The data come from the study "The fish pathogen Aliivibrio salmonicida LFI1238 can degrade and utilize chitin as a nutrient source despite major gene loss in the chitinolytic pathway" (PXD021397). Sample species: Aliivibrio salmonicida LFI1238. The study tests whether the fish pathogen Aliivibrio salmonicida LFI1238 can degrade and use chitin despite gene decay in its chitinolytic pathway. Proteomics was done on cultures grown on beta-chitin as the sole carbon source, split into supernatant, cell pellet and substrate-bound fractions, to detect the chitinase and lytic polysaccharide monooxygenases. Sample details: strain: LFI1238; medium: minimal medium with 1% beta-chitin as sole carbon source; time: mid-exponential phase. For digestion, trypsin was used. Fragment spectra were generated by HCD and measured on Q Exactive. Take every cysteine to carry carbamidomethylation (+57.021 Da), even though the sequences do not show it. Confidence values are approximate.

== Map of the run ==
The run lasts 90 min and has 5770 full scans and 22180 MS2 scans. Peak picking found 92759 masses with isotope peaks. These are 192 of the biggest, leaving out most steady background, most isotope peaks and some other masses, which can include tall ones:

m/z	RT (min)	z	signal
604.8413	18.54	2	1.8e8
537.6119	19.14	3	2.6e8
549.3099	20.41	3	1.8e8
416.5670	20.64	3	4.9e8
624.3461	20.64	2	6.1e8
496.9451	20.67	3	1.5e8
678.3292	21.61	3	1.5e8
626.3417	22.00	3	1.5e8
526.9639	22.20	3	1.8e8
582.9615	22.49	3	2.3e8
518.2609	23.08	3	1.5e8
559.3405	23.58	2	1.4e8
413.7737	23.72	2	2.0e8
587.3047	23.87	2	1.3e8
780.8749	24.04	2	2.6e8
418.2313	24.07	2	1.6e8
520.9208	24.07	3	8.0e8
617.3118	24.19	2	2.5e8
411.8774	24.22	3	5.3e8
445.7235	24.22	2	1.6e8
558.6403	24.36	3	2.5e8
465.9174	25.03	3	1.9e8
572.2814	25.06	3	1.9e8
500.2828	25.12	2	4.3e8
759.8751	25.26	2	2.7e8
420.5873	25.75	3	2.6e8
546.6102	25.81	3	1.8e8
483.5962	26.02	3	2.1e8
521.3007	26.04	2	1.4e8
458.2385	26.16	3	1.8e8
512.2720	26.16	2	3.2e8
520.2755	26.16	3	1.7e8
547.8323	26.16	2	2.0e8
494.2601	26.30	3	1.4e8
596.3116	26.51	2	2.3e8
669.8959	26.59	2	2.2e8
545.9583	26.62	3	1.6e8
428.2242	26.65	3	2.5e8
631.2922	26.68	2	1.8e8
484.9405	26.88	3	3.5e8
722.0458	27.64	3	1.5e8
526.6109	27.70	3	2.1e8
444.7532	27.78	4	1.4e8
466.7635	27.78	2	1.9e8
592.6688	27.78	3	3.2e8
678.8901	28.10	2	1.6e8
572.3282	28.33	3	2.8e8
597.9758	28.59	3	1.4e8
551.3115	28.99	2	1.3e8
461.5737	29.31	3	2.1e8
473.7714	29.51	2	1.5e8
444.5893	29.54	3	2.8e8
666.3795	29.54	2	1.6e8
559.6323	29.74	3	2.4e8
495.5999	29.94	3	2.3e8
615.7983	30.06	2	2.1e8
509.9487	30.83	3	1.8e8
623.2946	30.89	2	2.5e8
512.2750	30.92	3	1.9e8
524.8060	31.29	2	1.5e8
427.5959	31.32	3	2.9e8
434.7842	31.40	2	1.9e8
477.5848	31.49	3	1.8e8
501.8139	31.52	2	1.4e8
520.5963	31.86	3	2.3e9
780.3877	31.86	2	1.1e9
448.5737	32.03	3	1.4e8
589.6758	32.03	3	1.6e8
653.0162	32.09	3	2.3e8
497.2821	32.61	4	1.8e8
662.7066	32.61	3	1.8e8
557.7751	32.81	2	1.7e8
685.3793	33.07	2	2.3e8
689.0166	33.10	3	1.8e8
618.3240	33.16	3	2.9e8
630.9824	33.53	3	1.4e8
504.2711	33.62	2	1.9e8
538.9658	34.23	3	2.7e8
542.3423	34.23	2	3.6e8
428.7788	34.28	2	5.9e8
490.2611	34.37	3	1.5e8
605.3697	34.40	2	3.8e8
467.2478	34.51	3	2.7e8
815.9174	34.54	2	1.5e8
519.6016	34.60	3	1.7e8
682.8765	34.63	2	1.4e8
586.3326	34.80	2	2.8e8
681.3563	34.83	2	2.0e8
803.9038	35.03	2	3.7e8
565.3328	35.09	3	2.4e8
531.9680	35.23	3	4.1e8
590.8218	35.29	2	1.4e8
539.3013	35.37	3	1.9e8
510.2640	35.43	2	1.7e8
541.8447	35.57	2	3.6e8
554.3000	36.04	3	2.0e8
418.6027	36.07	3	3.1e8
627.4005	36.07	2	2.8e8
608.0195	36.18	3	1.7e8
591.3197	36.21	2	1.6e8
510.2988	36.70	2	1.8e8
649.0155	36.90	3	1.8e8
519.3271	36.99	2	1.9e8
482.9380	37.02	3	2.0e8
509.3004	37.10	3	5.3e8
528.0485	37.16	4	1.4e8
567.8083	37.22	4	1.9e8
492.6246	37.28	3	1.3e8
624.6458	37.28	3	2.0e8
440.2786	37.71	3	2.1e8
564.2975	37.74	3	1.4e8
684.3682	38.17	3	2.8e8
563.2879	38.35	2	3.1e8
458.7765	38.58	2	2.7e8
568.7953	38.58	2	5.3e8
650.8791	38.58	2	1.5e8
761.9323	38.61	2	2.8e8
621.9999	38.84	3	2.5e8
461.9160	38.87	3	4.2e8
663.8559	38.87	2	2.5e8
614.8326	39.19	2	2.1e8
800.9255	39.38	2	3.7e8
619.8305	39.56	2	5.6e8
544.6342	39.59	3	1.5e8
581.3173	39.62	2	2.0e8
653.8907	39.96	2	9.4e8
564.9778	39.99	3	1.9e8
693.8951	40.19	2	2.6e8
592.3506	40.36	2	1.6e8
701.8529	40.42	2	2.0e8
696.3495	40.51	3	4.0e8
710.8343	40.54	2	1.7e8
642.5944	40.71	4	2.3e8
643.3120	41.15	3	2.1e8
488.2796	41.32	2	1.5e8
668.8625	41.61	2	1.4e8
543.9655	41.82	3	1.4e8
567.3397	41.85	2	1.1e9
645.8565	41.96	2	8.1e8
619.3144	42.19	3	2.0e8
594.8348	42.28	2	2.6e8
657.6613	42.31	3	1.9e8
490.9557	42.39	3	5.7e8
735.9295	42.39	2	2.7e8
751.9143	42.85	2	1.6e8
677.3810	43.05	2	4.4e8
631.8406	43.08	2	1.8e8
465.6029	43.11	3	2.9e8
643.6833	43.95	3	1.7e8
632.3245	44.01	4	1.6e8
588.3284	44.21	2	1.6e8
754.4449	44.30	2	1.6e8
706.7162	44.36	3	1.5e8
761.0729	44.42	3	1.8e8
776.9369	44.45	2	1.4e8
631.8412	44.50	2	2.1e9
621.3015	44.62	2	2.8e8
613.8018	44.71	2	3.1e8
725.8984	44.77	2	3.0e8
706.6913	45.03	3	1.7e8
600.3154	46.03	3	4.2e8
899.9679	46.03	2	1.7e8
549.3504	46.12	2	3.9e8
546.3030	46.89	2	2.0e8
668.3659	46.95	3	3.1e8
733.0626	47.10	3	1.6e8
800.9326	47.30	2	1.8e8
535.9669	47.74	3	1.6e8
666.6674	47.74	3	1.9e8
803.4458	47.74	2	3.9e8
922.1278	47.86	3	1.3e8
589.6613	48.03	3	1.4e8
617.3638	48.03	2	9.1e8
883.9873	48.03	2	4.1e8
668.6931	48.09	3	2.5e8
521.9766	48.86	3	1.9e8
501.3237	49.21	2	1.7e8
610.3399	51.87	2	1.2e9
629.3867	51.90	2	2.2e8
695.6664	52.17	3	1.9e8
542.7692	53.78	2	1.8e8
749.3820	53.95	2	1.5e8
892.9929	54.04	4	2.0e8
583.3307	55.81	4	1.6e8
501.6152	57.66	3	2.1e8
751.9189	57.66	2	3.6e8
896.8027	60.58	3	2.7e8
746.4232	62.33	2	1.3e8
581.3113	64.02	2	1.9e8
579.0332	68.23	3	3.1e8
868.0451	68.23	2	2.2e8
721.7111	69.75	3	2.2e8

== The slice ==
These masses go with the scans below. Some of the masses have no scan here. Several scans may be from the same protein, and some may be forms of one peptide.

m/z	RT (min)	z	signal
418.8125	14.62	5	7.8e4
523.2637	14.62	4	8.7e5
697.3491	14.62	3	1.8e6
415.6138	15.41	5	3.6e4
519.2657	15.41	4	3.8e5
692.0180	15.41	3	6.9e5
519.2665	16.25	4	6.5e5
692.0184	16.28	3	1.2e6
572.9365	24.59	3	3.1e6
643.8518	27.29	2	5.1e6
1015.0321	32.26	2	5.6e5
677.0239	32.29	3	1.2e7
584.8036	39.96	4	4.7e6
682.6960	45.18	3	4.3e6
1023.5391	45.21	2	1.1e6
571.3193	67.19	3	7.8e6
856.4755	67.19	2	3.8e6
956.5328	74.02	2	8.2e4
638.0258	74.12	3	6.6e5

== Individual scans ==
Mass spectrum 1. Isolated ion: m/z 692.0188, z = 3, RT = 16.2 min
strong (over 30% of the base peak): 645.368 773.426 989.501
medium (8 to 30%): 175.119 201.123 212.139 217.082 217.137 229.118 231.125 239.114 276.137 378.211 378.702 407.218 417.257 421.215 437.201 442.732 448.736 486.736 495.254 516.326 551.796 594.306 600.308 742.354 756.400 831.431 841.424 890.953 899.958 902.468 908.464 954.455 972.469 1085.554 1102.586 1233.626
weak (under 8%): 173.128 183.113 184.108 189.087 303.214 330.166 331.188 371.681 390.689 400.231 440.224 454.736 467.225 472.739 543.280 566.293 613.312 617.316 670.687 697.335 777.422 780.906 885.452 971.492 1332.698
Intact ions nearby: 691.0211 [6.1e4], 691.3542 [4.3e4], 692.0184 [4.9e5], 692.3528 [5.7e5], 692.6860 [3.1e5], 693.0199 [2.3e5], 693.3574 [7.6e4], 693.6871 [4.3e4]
Sequences that fit:
- M[Oxidation]KHTVEVMISEQEVNKR | firm
Source protein: Hypoxanthine phosphoribosyltransferase (hpt, B6ELF0)
Fragment matches: 173.128 is internal TV-CO | 175.119 is y1 | 183.113 is internal TV-H2O | 189.087 is internal SE-CO | 201.123 is internal TV | 212.139 is b2-CH4SO | 217.082 is internal SE | 229.118 is internal VE | 239.114 is internal HT | 276.137 is b2 | 303.214 is y2 | 330.166 is internal TVE | 371.681 is b6++ | 378.211 is y6-H2O++ | 378.702 is y6-NH3++ | 400.231 is y3-NH3 | 417.257 is y3 | 421.215 is b7++ | 442.732 is y7-H2O++ | 467.225 is internal HTVE | 486.736 is b8++ | 495.254 is y8++ | 516.326 is y4 | 543.280 is b9++ | 551.796 is y9++ | 600.308 is y15+++ | 613.312 is b5 | 617.316 is y10++ | 645.368 is y5 | 670.687 is p-CH4SO+++ | 742.354 is b6 | 756.400 is y6-NH3 | 773.426 is y6 | 777.422 is b7-CH4SO | 780.906 is y13++ | 831.431 is y14++ | 841.424 is b7 | 890.953 is y15-H2O++ | 899.958 is y15++ | 902.468 is y7 | 908.464 is b8-CH4SO | 954.455 is b8-H2O | 971.492 is y8-H2O | 972.469 is b8 | 989.501 is y8 | 1085.554 is b9 | 1102.586 is y9 | 1233.626 is y10 | 1332.698 is y11

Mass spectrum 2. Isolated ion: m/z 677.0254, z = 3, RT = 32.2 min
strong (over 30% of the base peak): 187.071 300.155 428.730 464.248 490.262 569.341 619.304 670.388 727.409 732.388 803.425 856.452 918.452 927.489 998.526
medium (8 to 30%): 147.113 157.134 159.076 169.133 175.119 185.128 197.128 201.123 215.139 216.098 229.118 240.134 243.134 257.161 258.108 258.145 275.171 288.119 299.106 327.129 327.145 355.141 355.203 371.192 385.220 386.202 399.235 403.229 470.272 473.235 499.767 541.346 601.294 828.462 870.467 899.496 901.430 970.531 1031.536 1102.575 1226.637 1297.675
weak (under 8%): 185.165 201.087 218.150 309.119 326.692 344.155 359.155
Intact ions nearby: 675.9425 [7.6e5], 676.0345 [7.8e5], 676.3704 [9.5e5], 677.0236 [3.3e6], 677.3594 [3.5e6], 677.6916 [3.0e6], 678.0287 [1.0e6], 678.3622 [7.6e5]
Sequences that fit:
- RIEAVTGEAALDAIESQQK | firm
Source protein: Alanine--tRNA ligase (alaS, B6ENH9)
Fragment matches: 147.113 is y1 | 157.134 is internal AL-CO | 159.076 is internal TG | 185.128 is internal AL | 187.071 is internal GE | 201.087 is internal EA | 201.123 is internal VT | 215.139 is internal IE-CO | 216.098 is internal SQ | 229.118 is internal LD | 243.134 is internal IE | 257.161 is y2-H2O | 258.108 is internal GEA | 258.145 is y2-NH3 | 275.171 is y2 | 288.119 is internal TGE | 300.155 is internal EAV | 326.692 is b6-H2O++ | 344.155 is internal SQQ | 355.203 is b7-H2O++ | 359.155 is internal TGEA | 371.192 is internal AALD | 385.220 is y3-H2O | 386.202 is y3-NH3 | 399.235 is b3 | 403.229 is y3 | 428.730 is b8++ | 464.248 is b9++ | 470.272 is b4 | 473.235 is y4-NH3 | 490.262 is y4 | 499.767 is b10++ | 541.346 is a5 | 569.341 is b5 | 601.294 is y5-H2O | 619.304 is y5 | 670.388 is b6 | 727.409 is b7 | 732.388 is y6 | 803.425 is y7 | 828.462 is a8 | 856.452 is b8 | 899.496 is a9 | 901.430 is y8-NH3 | 918.452 is y8 | 927.489 is b9 | 970.531 is a10 | 998.526 is b10 | 1031.536 is y9 | 1102.575 is y10 | 1226.637 is b12 | 1297.675 is b13

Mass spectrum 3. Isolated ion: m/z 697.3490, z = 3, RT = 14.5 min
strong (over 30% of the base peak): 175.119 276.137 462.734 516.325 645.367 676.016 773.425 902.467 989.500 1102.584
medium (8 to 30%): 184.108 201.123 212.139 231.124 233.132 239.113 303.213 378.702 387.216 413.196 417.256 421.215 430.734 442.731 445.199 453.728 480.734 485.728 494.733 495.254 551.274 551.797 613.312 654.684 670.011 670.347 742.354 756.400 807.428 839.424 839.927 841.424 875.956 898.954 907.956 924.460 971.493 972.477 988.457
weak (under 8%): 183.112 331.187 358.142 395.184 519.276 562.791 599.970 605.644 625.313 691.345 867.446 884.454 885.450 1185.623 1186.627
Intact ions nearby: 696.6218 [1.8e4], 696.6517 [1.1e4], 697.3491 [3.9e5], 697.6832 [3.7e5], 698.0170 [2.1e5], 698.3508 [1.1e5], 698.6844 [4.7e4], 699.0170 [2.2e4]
Compared with scan 1, the neutral mass is about 15.99 Da heavier. Recurring here: scan 1's y4, y5, y6, y7, y8, y8++, y9 and y9++. Moved by the same mass, divided by the ion's charge: scan 1's b8 to 988.457, b8++ to 494.733, b9++ to 551.274, y10++ to 625.313, y14++ to 839.424.
Sequences that fit:
- M[Oxidation]KHTVEVM[Oxidation]ISEQEVNKR | firm
Source protein: Hypoxanthine phosphoribosyltransferase (hpt, B6ELF0)
Fragment matches: 175.119 is y1 | 183.112 is internal TV-H2O | 201.123 is internal TV | 212.139 is b2-CH4SO | 239.113 is internal HT | 276.137 is b2 | 303.213 is y2 | 378.702 is y6-NH3++ | 387.216 is y6++ | 395.184 is b3-H2O | 413.196 is b3 | 417.256 is y3 | 421.215 is b7++ | 442.731 is y7-H2O++ | 485.728 is b8-H2O++ | 494.733 is b8++ | 495.254 is y8++ | 516.325 is y4 | 551.274 is b9++ | 551.797 is y9++ | 605.644 is y15+++ | 613.312 is b5 | 625.313 is y10++ | 645.367 is y5 | 676.016 is p-CH4SO+++ | 691.345 is p-H2O+++ | 742.354 is b6 | 756.400 is y6-NH3 | 773.425 is y6 | 807.428 is y14-CH4SO++ | 839.424 is y14++ | 839.927 is y14++ isotope | 841.424 is b7 | 875.956 is y15-CH4SO++ | 884.454 is y7-H2O | 885.450 is y7-H2O isotope | 898.954 is y15-H2O++ | 902.467 is y7 | 907.956 is y15++ | 924.460 is b8-CH4SO | 971.493 is y8-H2O | 972.477 is y8-NH3 | 988.457 is b8 | 989.500 is y8 | 1102.584 is y9 | 1185.623 is y10-CH4SO | 1186.627 is y10-CH4SO isotope

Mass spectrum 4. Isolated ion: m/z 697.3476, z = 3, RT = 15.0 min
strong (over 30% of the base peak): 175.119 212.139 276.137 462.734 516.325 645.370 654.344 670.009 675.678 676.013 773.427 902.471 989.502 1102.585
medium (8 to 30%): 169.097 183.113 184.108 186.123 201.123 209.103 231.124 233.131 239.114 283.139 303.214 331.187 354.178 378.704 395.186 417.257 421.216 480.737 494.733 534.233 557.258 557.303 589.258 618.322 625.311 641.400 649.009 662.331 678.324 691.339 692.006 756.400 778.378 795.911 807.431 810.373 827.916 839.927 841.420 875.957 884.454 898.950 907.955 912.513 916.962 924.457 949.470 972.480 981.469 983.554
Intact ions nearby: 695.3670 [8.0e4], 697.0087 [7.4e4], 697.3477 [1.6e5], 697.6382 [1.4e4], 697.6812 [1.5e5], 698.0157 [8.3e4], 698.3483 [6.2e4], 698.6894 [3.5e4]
Same precursor as scan 3 and at about the same time. The peaks in common include scan 3's y4, y5, y6, y7, y8, y9, y10++ and y15++.
Sequences that fit:
- M[Oxidation]KHTVEVM[Oxidation]ISEQEVNKR | firm
Source protein: Hypoxanthine phosphoribosyltransferase (hpt, B6ELF0)
Fragment matches: 175.119 is y1 | 183.113 is internal TV-H2O | 201.123 is internal TV | 212.139 is b2-CH4SO | 239.114 is internal HT | 276.137 is b2 | 303.214 is y2 | 378.704 is y6-NH3++ | 395.186 is b3-H2O | 417.257 is y3 | 421.216 is b7++ | 494.733 is b8++ | 516.325 is y4 | 625.311 is y10++ | 645.370 is y5 | 676.013 is p-CH4SO+++ | 756.400 is y6-NH3 | 773.427 is y6 | 841.420 is b7 | 875.957 is y15-CH4SO++ | 884.454 is y7-H2O | 898.950 is y15-H2O++ | 902.471 is y7 | 907.955 is y15++ | 924.457 is b8-CH4SO | 972.480 is y8-NH3 | 989.502 is y8 | 1102.585 is y9

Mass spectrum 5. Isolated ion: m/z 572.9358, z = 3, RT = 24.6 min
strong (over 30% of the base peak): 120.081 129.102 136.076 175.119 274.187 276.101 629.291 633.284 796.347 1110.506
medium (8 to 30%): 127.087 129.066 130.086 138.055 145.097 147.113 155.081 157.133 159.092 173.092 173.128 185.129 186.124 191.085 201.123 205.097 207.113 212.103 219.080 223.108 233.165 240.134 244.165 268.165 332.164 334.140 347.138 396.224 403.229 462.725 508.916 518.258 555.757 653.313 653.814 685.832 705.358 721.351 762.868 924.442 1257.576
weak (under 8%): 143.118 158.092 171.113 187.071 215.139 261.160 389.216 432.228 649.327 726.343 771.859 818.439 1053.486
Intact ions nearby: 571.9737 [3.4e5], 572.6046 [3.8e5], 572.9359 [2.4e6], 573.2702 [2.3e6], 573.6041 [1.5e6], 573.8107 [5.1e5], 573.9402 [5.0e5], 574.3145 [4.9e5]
Sequences that fit:
- GAM[Oxidation]ALFGEKYDDEVR | firm
Source protein: Alanine--tRNA ligase (alaS, B6ENH9)
Fragment matches: 120.081 is immonium F | 129.066 is b2 | 136.076 is immonium Y | 157.133 is internal AL-CO | 158.092 is y1-NH3 | 175.119 is y1 | 185.129 is internal AL | 187.071 is internal GE | 191.085 is internal AM[Oxidation]-CO | 205.097 is internal FG | 212.103 is b3-CH4SO | 219.080 is internal AM[Oxidation] | 233.165 is internal LF-CO | 261.160 is internal LF | 274.187 is y2 | 276.101 is b3 | 332.164 is internal M[Oxidation]AL | 334.140 is internal FGE | 347.138 is b4 | 389.216 is internal ALFG | 396.224 is b5-CH4SO | 403.229 is y3 | 462.725 is y7++ | 518.258 is y4 | 555.757 is y9++ | 629.291 is y10++ | 633.284 is y5 | 685.832 is y11++ | 721.351 is y12++ | 796.347 is y6 | 924.442 is y7 | 1053.486 is y8 | 1110.506 is y9 | 1257.576 is y10

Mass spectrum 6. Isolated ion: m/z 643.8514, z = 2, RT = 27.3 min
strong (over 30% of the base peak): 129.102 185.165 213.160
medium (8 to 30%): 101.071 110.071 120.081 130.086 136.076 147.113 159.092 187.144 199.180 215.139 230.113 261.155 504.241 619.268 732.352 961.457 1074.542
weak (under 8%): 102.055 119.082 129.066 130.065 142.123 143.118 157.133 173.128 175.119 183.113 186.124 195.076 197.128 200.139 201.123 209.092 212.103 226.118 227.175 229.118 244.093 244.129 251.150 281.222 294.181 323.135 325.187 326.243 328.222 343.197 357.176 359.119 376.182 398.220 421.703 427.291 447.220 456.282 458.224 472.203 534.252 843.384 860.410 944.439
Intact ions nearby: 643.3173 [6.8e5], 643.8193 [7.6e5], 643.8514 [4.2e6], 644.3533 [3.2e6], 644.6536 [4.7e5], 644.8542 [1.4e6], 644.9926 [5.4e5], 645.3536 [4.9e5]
Sequences that fit:
- VLITQLDGADNK | firm
Source protein: Alanine--tRNA ligase (alaS, B6ENH9)
Fragment matches: 101.071 is immonium Q | 129.066 is internal GA | 129.102 is y1-H2O | 130.086 is y1-NH3 | 147.113 is y1 | 185.165 is a2 | 187.144 is internal IT-CO | 197.128 is internal IT-H2O | 199.180 is internal LI-CO | 201.123 is internal LD-CO | 212.103 is internal TQ-H2O | 213.160 is b2 | 215.139 is internal IT | 227.175 is internal LI | 229.118 is internal LD | 230.113 is internal TQ | 244.093 is internal DGA | 244.129 is y2-NH3 | 261.155 is y2 | 325.187 is internal ITQ-H2O | 326.243 is b3 | 328.222 is internal LIT | 343.197 is internal ITQ | 357.176 is internal QLD | 359.119 is internal DGAD | 376.182 is y3 | 421.703 is y8-H2O++ | 427.291 is b4 | 447.220 is y4 | 456.282 is internal LITQ | 458.224 is internal TQLD | 504.241 is y5 | 619.268 is y6 | 732.352 is y7 | 843.384 is y8-NH3 | 860.410 is y8 | 944.439 is y9-NH3 | 961.457 is y9 | 1074.542 is y10

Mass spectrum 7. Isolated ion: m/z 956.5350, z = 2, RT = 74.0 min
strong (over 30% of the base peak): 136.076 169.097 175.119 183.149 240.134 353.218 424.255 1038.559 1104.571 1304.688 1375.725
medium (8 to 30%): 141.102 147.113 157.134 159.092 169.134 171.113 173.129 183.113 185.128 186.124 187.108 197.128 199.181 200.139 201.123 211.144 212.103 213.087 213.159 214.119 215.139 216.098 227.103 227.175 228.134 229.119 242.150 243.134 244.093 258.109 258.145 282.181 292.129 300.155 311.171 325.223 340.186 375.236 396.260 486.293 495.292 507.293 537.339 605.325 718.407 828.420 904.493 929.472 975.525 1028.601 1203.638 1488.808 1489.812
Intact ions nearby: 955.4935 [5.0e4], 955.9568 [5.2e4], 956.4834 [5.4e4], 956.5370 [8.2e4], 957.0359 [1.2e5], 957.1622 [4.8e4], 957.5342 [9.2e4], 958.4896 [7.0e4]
Sequences that fit:
- ALPAALATVEAWLTERLS | firm
Source protein: Alanine--tRNA ligase (alaS, B6ENH9)
Fragment matches: 157.134 is a2 | 159.092 is immonium W | 185.128 is b2 | 201.123 is y2-H2O | 240.134 is internal PAA | 282.181 is b3 | 300.155 is internal VEA | 325.223 is a4 | 353.218 is b4 | 375.236 is y3 | 396.260 is a5 | 424.255 is b5 | 537.339 is b6 | 605.325 is y5 | 718.407 is y6 | 904.493 is y7 | 975.525 is y8 | 1104.571 is y9 | 1203.638 is y10 | 1304.688 is y11 | 1375.725 is y12 | 1488.808 is y13 | 1489.812 is y13 isotope

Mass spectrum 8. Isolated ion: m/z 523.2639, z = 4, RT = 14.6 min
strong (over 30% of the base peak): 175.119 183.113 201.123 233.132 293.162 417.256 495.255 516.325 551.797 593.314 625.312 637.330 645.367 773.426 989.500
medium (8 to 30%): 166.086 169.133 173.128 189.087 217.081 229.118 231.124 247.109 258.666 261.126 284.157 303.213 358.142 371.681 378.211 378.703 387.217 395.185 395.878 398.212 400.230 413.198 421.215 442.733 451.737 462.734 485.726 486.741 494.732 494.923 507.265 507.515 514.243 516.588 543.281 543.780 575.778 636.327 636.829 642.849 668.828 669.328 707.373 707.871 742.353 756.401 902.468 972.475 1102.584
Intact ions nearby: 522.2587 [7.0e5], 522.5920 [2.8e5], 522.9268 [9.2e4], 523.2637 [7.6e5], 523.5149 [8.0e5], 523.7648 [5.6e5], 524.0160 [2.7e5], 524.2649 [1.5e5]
Same neutral mass as scan 3, at another charge and at about the same time. The peaks in common include that scan's y6, y6++, y7, y8, y8++, y9, y9++ and y10++.
Sequences that fit:
- M[Oxidation]KHTVEVM[Oxidation]ISEQEVNKR | firm
Source protein: Hypoxanthine phosphoribosyltransferase (hpt, B6ELF0)
Fragment matches: 173.128 is internal TV-CO | 175.119 is y1 | 183.113 is internal TV-H2O | 189.087 is internal SE-CO | 201.123 is internal TV | 217.081 is internal SE | 229.118 is internal VE | 233.132 is internal M[Oxidation]I-CO | 247.109 is internal VM[Oxidation] | 258.666 is y4++ | 261.126 is internal M[Oxidation]I | 303.213 is y2 | 371.681 is b6++ | 378.211 is y6-H2O++ | 378.703 is y6-NH3++ | 387.217 is y6++ | 395.185 is b3-H2O | 400.230 is y3-NH3 | 413.198 is b3 | 417.256 is y3 | 421.215 is b7++ | 442.733 is y7-H2O++ | 451.737 is y7++ | 485.726 is b8-H2O++ | 486.741 is y8-NH3++ | 494.732 is b8++ | 495.255 is y8++ | 507.265 is p-CH4SO++++ | 507.515 is p-CH4SO++++ isotope | 514.243 is b4 | 516.325 is y4 | 543.281 is y9-NH3++ | 551.797 is y9++ | 593.314 is y10-CH4SO++ | 625.312 is y10++ | 645.367 is y5 | 742.353 is b6 | 756.401 is y6-NH3 | 773.426 is y6 | 902.468 is y7 | 972.475 is y8-NH3 | 989.500 is y8 | 1102.584 is y9

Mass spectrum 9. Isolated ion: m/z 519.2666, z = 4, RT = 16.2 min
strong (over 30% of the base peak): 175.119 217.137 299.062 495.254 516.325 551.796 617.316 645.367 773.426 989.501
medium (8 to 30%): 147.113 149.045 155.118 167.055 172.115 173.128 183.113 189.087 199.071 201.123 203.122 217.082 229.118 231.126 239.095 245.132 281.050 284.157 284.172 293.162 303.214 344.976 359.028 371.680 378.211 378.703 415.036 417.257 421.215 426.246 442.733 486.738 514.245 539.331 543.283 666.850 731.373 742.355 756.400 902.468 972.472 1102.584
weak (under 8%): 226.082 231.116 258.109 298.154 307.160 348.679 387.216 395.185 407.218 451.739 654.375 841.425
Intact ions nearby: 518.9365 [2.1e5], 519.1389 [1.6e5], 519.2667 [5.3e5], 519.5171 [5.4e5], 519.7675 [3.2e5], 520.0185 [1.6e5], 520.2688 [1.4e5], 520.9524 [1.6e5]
The same neutral mass as scan 1, at another charge and at about the same time. Shared peaks include scan 1's y5, y6, y7, y8, y8++, y9, y9++ and y10++.
Sequences that fit:
- M[Oxidation]KHTVEVMISEQEVNKR | firm
Source protein: Hypoxanthine phosphoribosyltransferase (hpt, B6ELF0)
Fragment matches: 173.128 is internal TV-CO | 175.119 is y1 | 183.113 is internal TV-H2O | 189.087 is internal SE-CO | 199.071 is internal SE-H2O | 201.123 is internal TV | 203.122 is internal VM-CO | 217.082 is internal SE | 217.137 is internal MI-CO | 229.118 is internal VE | 231.116 is internal VM | 245.132 is internal MI | 258.109 is internal EQ | 298.154 is b5-H2O++ | 303.214 is y2 | 307.160 is b5++ | 371.680 is b6++ | 378.211 is y6-H2O++ | 378.703 is y6-NH3++ | 387.216 is y6++ | 395.185 is b3-H2O | 417.257 is y3 | 421.215 is b7++ | 442.733 is y7-H2O++ | 451.739 is y7++ | 486.738 is b8++ | 495.254 is y8++ | 514.245 is b4 | 516.325 is y4 | 543.283 is b9++ | 551.796 is y9++ | 617.316 is y10++ | 645.367 is y5 | 666.850 is y11++ | 731.373 is y12++ | 742.355 is b6 | 756.400 is y6-NH3 | 773.426 is y6 | 841.425 is b7 | 902.468 is y7 | 972.472 is b8 | 989.501 is y8 | 1102.584 is y9

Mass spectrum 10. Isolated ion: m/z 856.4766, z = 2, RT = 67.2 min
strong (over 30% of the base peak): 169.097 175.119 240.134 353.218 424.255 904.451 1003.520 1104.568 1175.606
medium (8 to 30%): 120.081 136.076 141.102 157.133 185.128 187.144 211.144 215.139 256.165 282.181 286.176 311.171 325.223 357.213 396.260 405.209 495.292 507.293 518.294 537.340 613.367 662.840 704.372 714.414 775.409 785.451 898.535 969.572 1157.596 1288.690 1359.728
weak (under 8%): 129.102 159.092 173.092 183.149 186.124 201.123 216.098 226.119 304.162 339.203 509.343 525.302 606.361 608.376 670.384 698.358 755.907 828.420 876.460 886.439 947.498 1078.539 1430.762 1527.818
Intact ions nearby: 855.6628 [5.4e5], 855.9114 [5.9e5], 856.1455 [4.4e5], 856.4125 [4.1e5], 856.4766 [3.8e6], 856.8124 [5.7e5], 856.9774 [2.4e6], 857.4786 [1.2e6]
Against scan 7, the neutral mass is about 200.12 Da lighter. Recurring here: scan 7's b2, b3, b4, b5 and b6. Moved by the same mass: that scan's y3 to 175.119 (y1 here), y5 to 405.209 (y3 here), y6 to 518.294 (y4 here), y7 to 704.372 (y5 here), y8 to 775.409 (y6 here).
Sequences that fit:
- ALPAALATVEAWLTER | firm
Source protein: Alanine--tRNA ligase (alaS, B6ENH9)
Fragment matches: 141.102 is internal PA-CO | 157.133 is a2 | 159.092 is immonium W | 169.097 is internal PA | 173.092 is internal AT | 175.119 is y1 | 183.149 is internal LP-CO | 185.128 is b2 | 187.144 is internal LT-CO | 201.123 is internal TV | 211.144 is internal LP | 215.139 is internal LT | 240.134 is internal PAA | 256.165 is internal AAL | 282.181 is b3 | 286.176 is internal LAT | 304.162 is y2 | 325.223 is a4 | 353.218 is b4 | 357.213 is internal ALAT | 396.260 is a5 | 405.209 is y3 | 424.255 is b5 | 509.343 is a6 | 518.294 is y4 | 525.302 is internal PAALAT | 537.340 is b6 | 608.376 is b7 | 704.372 is y5 | 775.409 is y6 | 886.439 is y7-H2O | 904.451 is y7 | 1003.520 is y8 | 1104.568 is y9 | 1157.596 is y10-H2O | 1175.606 is y10 | 1288.690 is y11 | 1359.728 is y12 | 1430.762 is y13 | 1527.818 is y14

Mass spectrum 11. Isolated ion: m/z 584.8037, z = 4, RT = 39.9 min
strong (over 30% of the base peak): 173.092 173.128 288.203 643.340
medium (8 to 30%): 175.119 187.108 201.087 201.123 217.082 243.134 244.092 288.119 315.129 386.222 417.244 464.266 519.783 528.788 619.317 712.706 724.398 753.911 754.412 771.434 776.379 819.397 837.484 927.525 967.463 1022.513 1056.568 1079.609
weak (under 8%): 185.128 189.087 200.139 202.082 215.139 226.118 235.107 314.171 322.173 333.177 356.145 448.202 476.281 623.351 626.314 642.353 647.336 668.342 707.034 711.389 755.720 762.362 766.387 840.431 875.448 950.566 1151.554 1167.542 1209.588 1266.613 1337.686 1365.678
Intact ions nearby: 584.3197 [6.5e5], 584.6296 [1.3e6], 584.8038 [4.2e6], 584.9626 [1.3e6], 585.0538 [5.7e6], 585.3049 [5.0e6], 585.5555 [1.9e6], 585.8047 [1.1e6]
Sequences that fit:
- AESLRFDFSNLEGVKPEELR | firm
Source protein: Alanine--tRNA ligase (alaS, B6ENH9)
Fragment matches: 173.092 is a2 | 175.119 is y1 | 189.087 is internal ES-CO | 201.087 is b2 | 202.082 is internal SN | 215.139 is internal LE-CO | 217.082 is internal ES | 235.107 is internal FS | 243.134 is internal LE | 288.119 is b3 | 288.203 is y2 | 322.173 is y5++ | 356.145 is internal PEE | 386.222 is y6++ | 417.244 is y3 | 464.266 is y8++ | 519.783 is y9-H2O++ | 528.788 is y9++ | 626.314 is y5-NH3 | 642.353 is y11++ | 643.340 is y5 | 712.706 is y18+++ | 754.412 is y6-NH3 | 755.720 is y19+++ | 771.434 is y6 | 819.397 is b7 | 927.525 is y8 | 1056.568 is y9 | 1167.542 is b10
Further peaks fit a co-eluting peptide: SLSEALEFIDKADGEK/3 at m/z 584.63, with 201.123 is b2 | 333.177 is y3 | 448.202 is y4 | 647.336 is y6 | 762.362 is y7 | 875.448 is y8 | 1022.513 is y9 | 1151.554 is y10

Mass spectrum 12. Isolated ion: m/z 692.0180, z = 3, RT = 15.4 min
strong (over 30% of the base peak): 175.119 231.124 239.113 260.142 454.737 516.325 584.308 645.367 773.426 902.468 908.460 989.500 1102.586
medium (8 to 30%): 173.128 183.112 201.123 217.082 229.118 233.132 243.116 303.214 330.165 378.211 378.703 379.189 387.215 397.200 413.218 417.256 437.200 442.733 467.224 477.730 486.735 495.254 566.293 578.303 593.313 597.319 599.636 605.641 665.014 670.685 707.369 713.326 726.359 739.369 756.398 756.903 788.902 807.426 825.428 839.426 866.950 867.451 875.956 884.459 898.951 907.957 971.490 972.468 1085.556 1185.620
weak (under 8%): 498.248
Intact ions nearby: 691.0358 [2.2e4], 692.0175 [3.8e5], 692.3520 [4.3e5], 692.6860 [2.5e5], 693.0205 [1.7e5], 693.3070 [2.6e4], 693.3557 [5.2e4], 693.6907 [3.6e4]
The same precursor as scan 1. A modification may sit on another residue here, which would move the fragments between the two sites. Recurring here: scan 1's y3, y4, y5, y6, y7, y8, y8++ and y9.
Sequences that fit:
- MKHTVEVM[Oxidation]ISEQEVNKR | firm
Source protein: Hypoxanthine phosphoribosyltransferase (hpt, B6ELF0)
Fragment matches: 173.128 is internal TV-CO | 175.119 is y1 | 183.112 is internal TV-H2O | 201.123 is internal TV | 217.082 is internal SE | 229.118 is internal VE | 239.113 is internal HT | 243.116 is b2-NH3 | 260.142 is b2 | 303.214 is y2 | 330.165 is internal TVE | 378.211 is y6-H2O++ | 378.703 is y6-NH3++ | 379.189 is b3-H2O | 387.215 is y6++ | 397.200 is b3 | 413.218 is b7++ | 417.256 is y3 | 442.733 is y7-H2O++ | 467.224 is internal HTVE | 477.730 is b8-H2O++ | 486.735 is b8++ | 495.254 is y8++ | 498.248 is b4 | 516.325 is y4 | 597.319 is b5 | 605.641 is y15+++ | 645.367 is y5 | 670.685 is p-CH4SO+++ | 707.369 is y12-CH4SO++ | 726.359 is b6 | 739.369 is y12++ | 756.398 is y6-NH3 | 756.903 is y13-CH4SO++ | 773.426 is y6 | 788.902 is y13++ | 807.426 is y14-CH4SO++ | 825.428 is b7 | 839.426 is y14++ | 875.956 is y15-CH4SO++ | 884.459 is y7-H2O | 898.951 is y15-H2O++ | 902.468 is y7 | 907.957 is y15++ | 908.460 is b8-CH4SO | 971.490 is y8-H2O | 972.468 is b8 | 989.500 is y8 | 1085.556 is b9 | 1102.586 is y9 | 1185.620 is y10-CH4SO

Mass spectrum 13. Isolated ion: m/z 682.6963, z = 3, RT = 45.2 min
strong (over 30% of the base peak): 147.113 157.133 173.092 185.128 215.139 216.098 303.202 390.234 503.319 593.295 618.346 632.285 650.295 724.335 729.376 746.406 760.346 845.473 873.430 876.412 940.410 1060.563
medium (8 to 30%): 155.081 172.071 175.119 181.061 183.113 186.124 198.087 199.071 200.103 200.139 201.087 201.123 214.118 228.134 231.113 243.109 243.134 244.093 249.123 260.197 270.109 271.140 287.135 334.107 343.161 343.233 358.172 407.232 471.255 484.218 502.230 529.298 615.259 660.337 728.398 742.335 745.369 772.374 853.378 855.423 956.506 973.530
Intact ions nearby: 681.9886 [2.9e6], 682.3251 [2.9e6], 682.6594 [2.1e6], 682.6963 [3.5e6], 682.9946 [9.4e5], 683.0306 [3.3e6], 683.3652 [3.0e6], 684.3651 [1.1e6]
Sequences that fit:
- LASQASSDLISQVQDISGVK | firm
Source protein: Alanine--tRNA ligase (alaS, B6ENH9)
Fragment matches: 147.113 is y1 | 157.133 is a2 | 183.113 is internal IS-H2O | 185.128 is b2 | 198.087 is internal SQ-H2O | 200.103 is internal QA | 200.139 is internal QV-CO | 201.123 is internal IS | 216.098 is internal SQ | 228.134 is internal QV | 244.093 is internal QD | 287.135 is internal ASQ | 303.202 is y3 | 343.161 is internal VQD | 358.172 is internal ASQA | 390.234 is y4 | 471.255 is b5 | 503.319 is y5 | 618.346 is y6 | 728.398 is y7-H2O | 729.376 is y7-NH3 | 742.335 is b8-H2O | 746.406 is y7 | 760.346 is b8 | 845.473 is y8 | 855.423 is b9-H2O | 873.430 is b9 | 956.506 is y9-NH3 | 973.530 is y9 | 1060.563 is y10

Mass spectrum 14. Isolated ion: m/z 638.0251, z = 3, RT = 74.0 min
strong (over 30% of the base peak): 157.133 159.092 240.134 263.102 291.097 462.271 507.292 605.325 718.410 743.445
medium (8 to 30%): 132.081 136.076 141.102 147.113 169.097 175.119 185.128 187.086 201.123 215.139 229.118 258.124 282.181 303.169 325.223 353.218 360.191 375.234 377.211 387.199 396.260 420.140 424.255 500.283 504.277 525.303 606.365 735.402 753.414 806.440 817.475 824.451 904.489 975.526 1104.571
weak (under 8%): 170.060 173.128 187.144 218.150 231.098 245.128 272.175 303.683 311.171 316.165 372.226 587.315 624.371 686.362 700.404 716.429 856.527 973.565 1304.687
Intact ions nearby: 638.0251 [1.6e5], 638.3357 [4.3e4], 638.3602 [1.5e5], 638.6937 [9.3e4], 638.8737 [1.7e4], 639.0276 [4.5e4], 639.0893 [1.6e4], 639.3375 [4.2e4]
The same neutral mass as scan 7, at another charge and at about the same time. The peaks in common include scan 7's b5, y3, y5, y6, y7, y8, y9 and y11.
Sequences that fit:
- ALPAALATVEAWLTERLS | firm
Source protein: Alanine--tRNA ligase (alaS, B6ENH9)
Fragment matches: 141.102 is internal PA-CO | 157.133 is a2 | 159.092 is immonium W | 169.097 is internal PA | 185.128 is b2 | 187.144 is internal LT-CO | 201.123 is y2-H2O | 215.139 is internal LT | 229.118 is internal VE | 231.098 is internal TE | 240.134 is internal PAA | 258.124 is internal AW | 282.181 is b3 | 303.169 is y5++ | 325.223 is a4 | 353.218 is b4 | 375.234 is y3 | 387.199 is internal TER | 396.260 is a5 | 424.255 is b5 | 500.283 is internal LTER | 504.277 is y4 | 525.303 is internal PAALAT | 587.315 is y5-H2O | 605.325 is y5 | 700.404 is y6-H2O | 718.410 is y6 | 904.489 is y7 | 975.526 is y8 | 1104.571 is y9 | 1304.687 is y11

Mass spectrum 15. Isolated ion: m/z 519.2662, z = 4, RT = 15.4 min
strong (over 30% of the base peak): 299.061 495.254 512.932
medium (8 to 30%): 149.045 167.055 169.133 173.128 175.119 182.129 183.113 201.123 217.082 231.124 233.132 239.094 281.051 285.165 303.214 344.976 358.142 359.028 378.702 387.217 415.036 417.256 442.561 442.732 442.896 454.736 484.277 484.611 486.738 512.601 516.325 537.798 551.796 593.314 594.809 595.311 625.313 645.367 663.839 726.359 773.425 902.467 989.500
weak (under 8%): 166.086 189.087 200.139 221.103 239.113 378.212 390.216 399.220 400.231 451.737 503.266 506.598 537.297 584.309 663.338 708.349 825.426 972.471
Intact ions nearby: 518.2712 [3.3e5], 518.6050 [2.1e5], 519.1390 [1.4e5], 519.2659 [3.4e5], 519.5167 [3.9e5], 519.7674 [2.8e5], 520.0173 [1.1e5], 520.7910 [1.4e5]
The same neutral mass as scan 1, in a different charge state. A modification may sit on another residue here, which would move the fragments between the two sites. Shared peaks include that scan's y3, y4, y5, y6, y7, y8, y8++ and y9++.
Sequences that fit:
- MKHTVEVM[Oxidation]ISEQEVNKR | firm
Source protein: Hypoxanthine phosphoribosyltransferase (hpt, B6ELF0)
Fragment matches: 175.119 is y1 | 303.214 is y2 | 378.212 is y6-H2O++ | 378.702 is y6-NH3++ | 387.217 is y6++ | 400.231 is y3-NH3 | 417.256 is y3 | 442.732 is y7-H2O++ | 451.737 is y7++ | 486.738 is b8++ | 495.254 is y8++ | 503.266 is p-CH4SO++++ | 516.325 is y4 | 551.796 is y9++ | 593.314 is y10-CH4SO++ | 625.313 is y10++ | 645.367 is y5 | 708.349 is b6-H2O | 726.359 is b6 | 773.425 is y6 | 825.426 is b7 | 902.467 is y7 | 972.471 is b8 | 989.500 is y8

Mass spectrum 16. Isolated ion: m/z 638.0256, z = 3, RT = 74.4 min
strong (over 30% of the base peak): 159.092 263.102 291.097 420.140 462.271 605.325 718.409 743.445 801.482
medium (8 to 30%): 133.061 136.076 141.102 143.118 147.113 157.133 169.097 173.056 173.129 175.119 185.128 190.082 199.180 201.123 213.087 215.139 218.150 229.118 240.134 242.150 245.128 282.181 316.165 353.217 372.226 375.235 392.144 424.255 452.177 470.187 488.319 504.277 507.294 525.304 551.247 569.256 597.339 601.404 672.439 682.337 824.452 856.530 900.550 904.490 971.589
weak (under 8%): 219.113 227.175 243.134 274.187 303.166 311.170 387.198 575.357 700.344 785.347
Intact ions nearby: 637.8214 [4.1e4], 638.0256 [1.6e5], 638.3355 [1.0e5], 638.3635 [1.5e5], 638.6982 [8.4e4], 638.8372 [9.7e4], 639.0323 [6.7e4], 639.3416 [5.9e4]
Same neutral mass as scan 7, at another charge and at about the same time. Recurring here: that scan's b2, b3, b4, b5, y3, y5, y6 and y7.
Sequences that fit:
- ALPAALATVEAWLTERLS | firm
Source protein: Alanine--tRNA ligase (alaS, B6ENH9)
Fragment matches: 157.133 is a2 | 159.092 is immonium W | 185.128 is b2 | 201.123 is y2-H2O | 240.134 is internal PAA | 282.181 is b3 | 303.166 is y5++ | 353.217 is b4 | 375.235 is y3 | 387.198 is internal TER | 424.255 is b5 | 504.277 is y4 | 525.304 is internal PAALAT | 605.325 is y5 | 718.409 is y6 | 904.490 is y7
Further peaks fit a co-eluting peptide: EEQTVILQAVEALITVR/3 at m/z 638.03, with 175.119 is y1 | 274.187 is y2 | 488.319 is y4 | 601.404 is y5 | 672.439 is y6 | 801.482 is y7 | 900.550 is y8 | 971.589 is y9

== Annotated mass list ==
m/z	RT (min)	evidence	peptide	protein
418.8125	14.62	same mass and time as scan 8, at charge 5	M[Oxidation]KHTVEVM[Oxidation]ISEQEVNKR	hpt
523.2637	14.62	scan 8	M[Oxidation]KHTVEVM[Oxidation]ISEQEVNKR	hpt
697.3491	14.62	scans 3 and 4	M[Oxidation]KHTVEVM[Oxidation]ISEQEVNKR	hpt
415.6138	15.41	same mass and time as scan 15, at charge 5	MKHTVEVM[Oxidation]ISEQEVNKR	hpt
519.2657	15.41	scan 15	MKHTVEVM[Oxidation]ISEQEVNKR	hpt
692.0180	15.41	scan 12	MKHTVEVM[Oxidation]ISEQEVNKR	hpt
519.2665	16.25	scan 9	M[Oxidation]KHTVEVMISEQEVNKR	hpt
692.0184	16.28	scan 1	M[Oxidation]KHTVEVMISEQEVNKR	hpt
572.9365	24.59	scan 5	GAM[Oxidation]ALFGEKYDDEVR	alaS
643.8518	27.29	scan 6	VLITQLDGADNK	alaS
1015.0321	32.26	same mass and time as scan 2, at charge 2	RIEAVTGEAALDAIESQQK	alaS
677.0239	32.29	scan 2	RIEAVTGEAALDAIESQQK	alaS
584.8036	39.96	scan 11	AESLRFDFSNLEGVKPEELR	alaS
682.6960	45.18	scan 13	LASQASSDLISQVQDISGVK	alaS
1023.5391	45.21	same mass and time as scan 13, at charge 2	LASQASSDLISQVQDISGVK	alaS
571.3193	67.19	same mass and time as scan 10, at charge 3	ALPAALATVEAWLTER	alaS
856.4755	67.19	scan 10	ALPAALATVEAWLTER	alaS
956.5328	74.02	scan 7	ALPAALATVEAWLTERLS	alaS
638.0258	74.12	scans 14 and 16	ALPAALATVEAWLTERLS	alaS

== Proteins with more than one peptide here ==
- Scans 2, 5, 6, 7, 10, 11, 13, 14 and 16: 7 peptides of Alanine--tRNA ligase (alaS, B6ENH9). These scans cover residues 589-608, 638-652, 692-710, 737-768 and 843-860 of its 860 residues.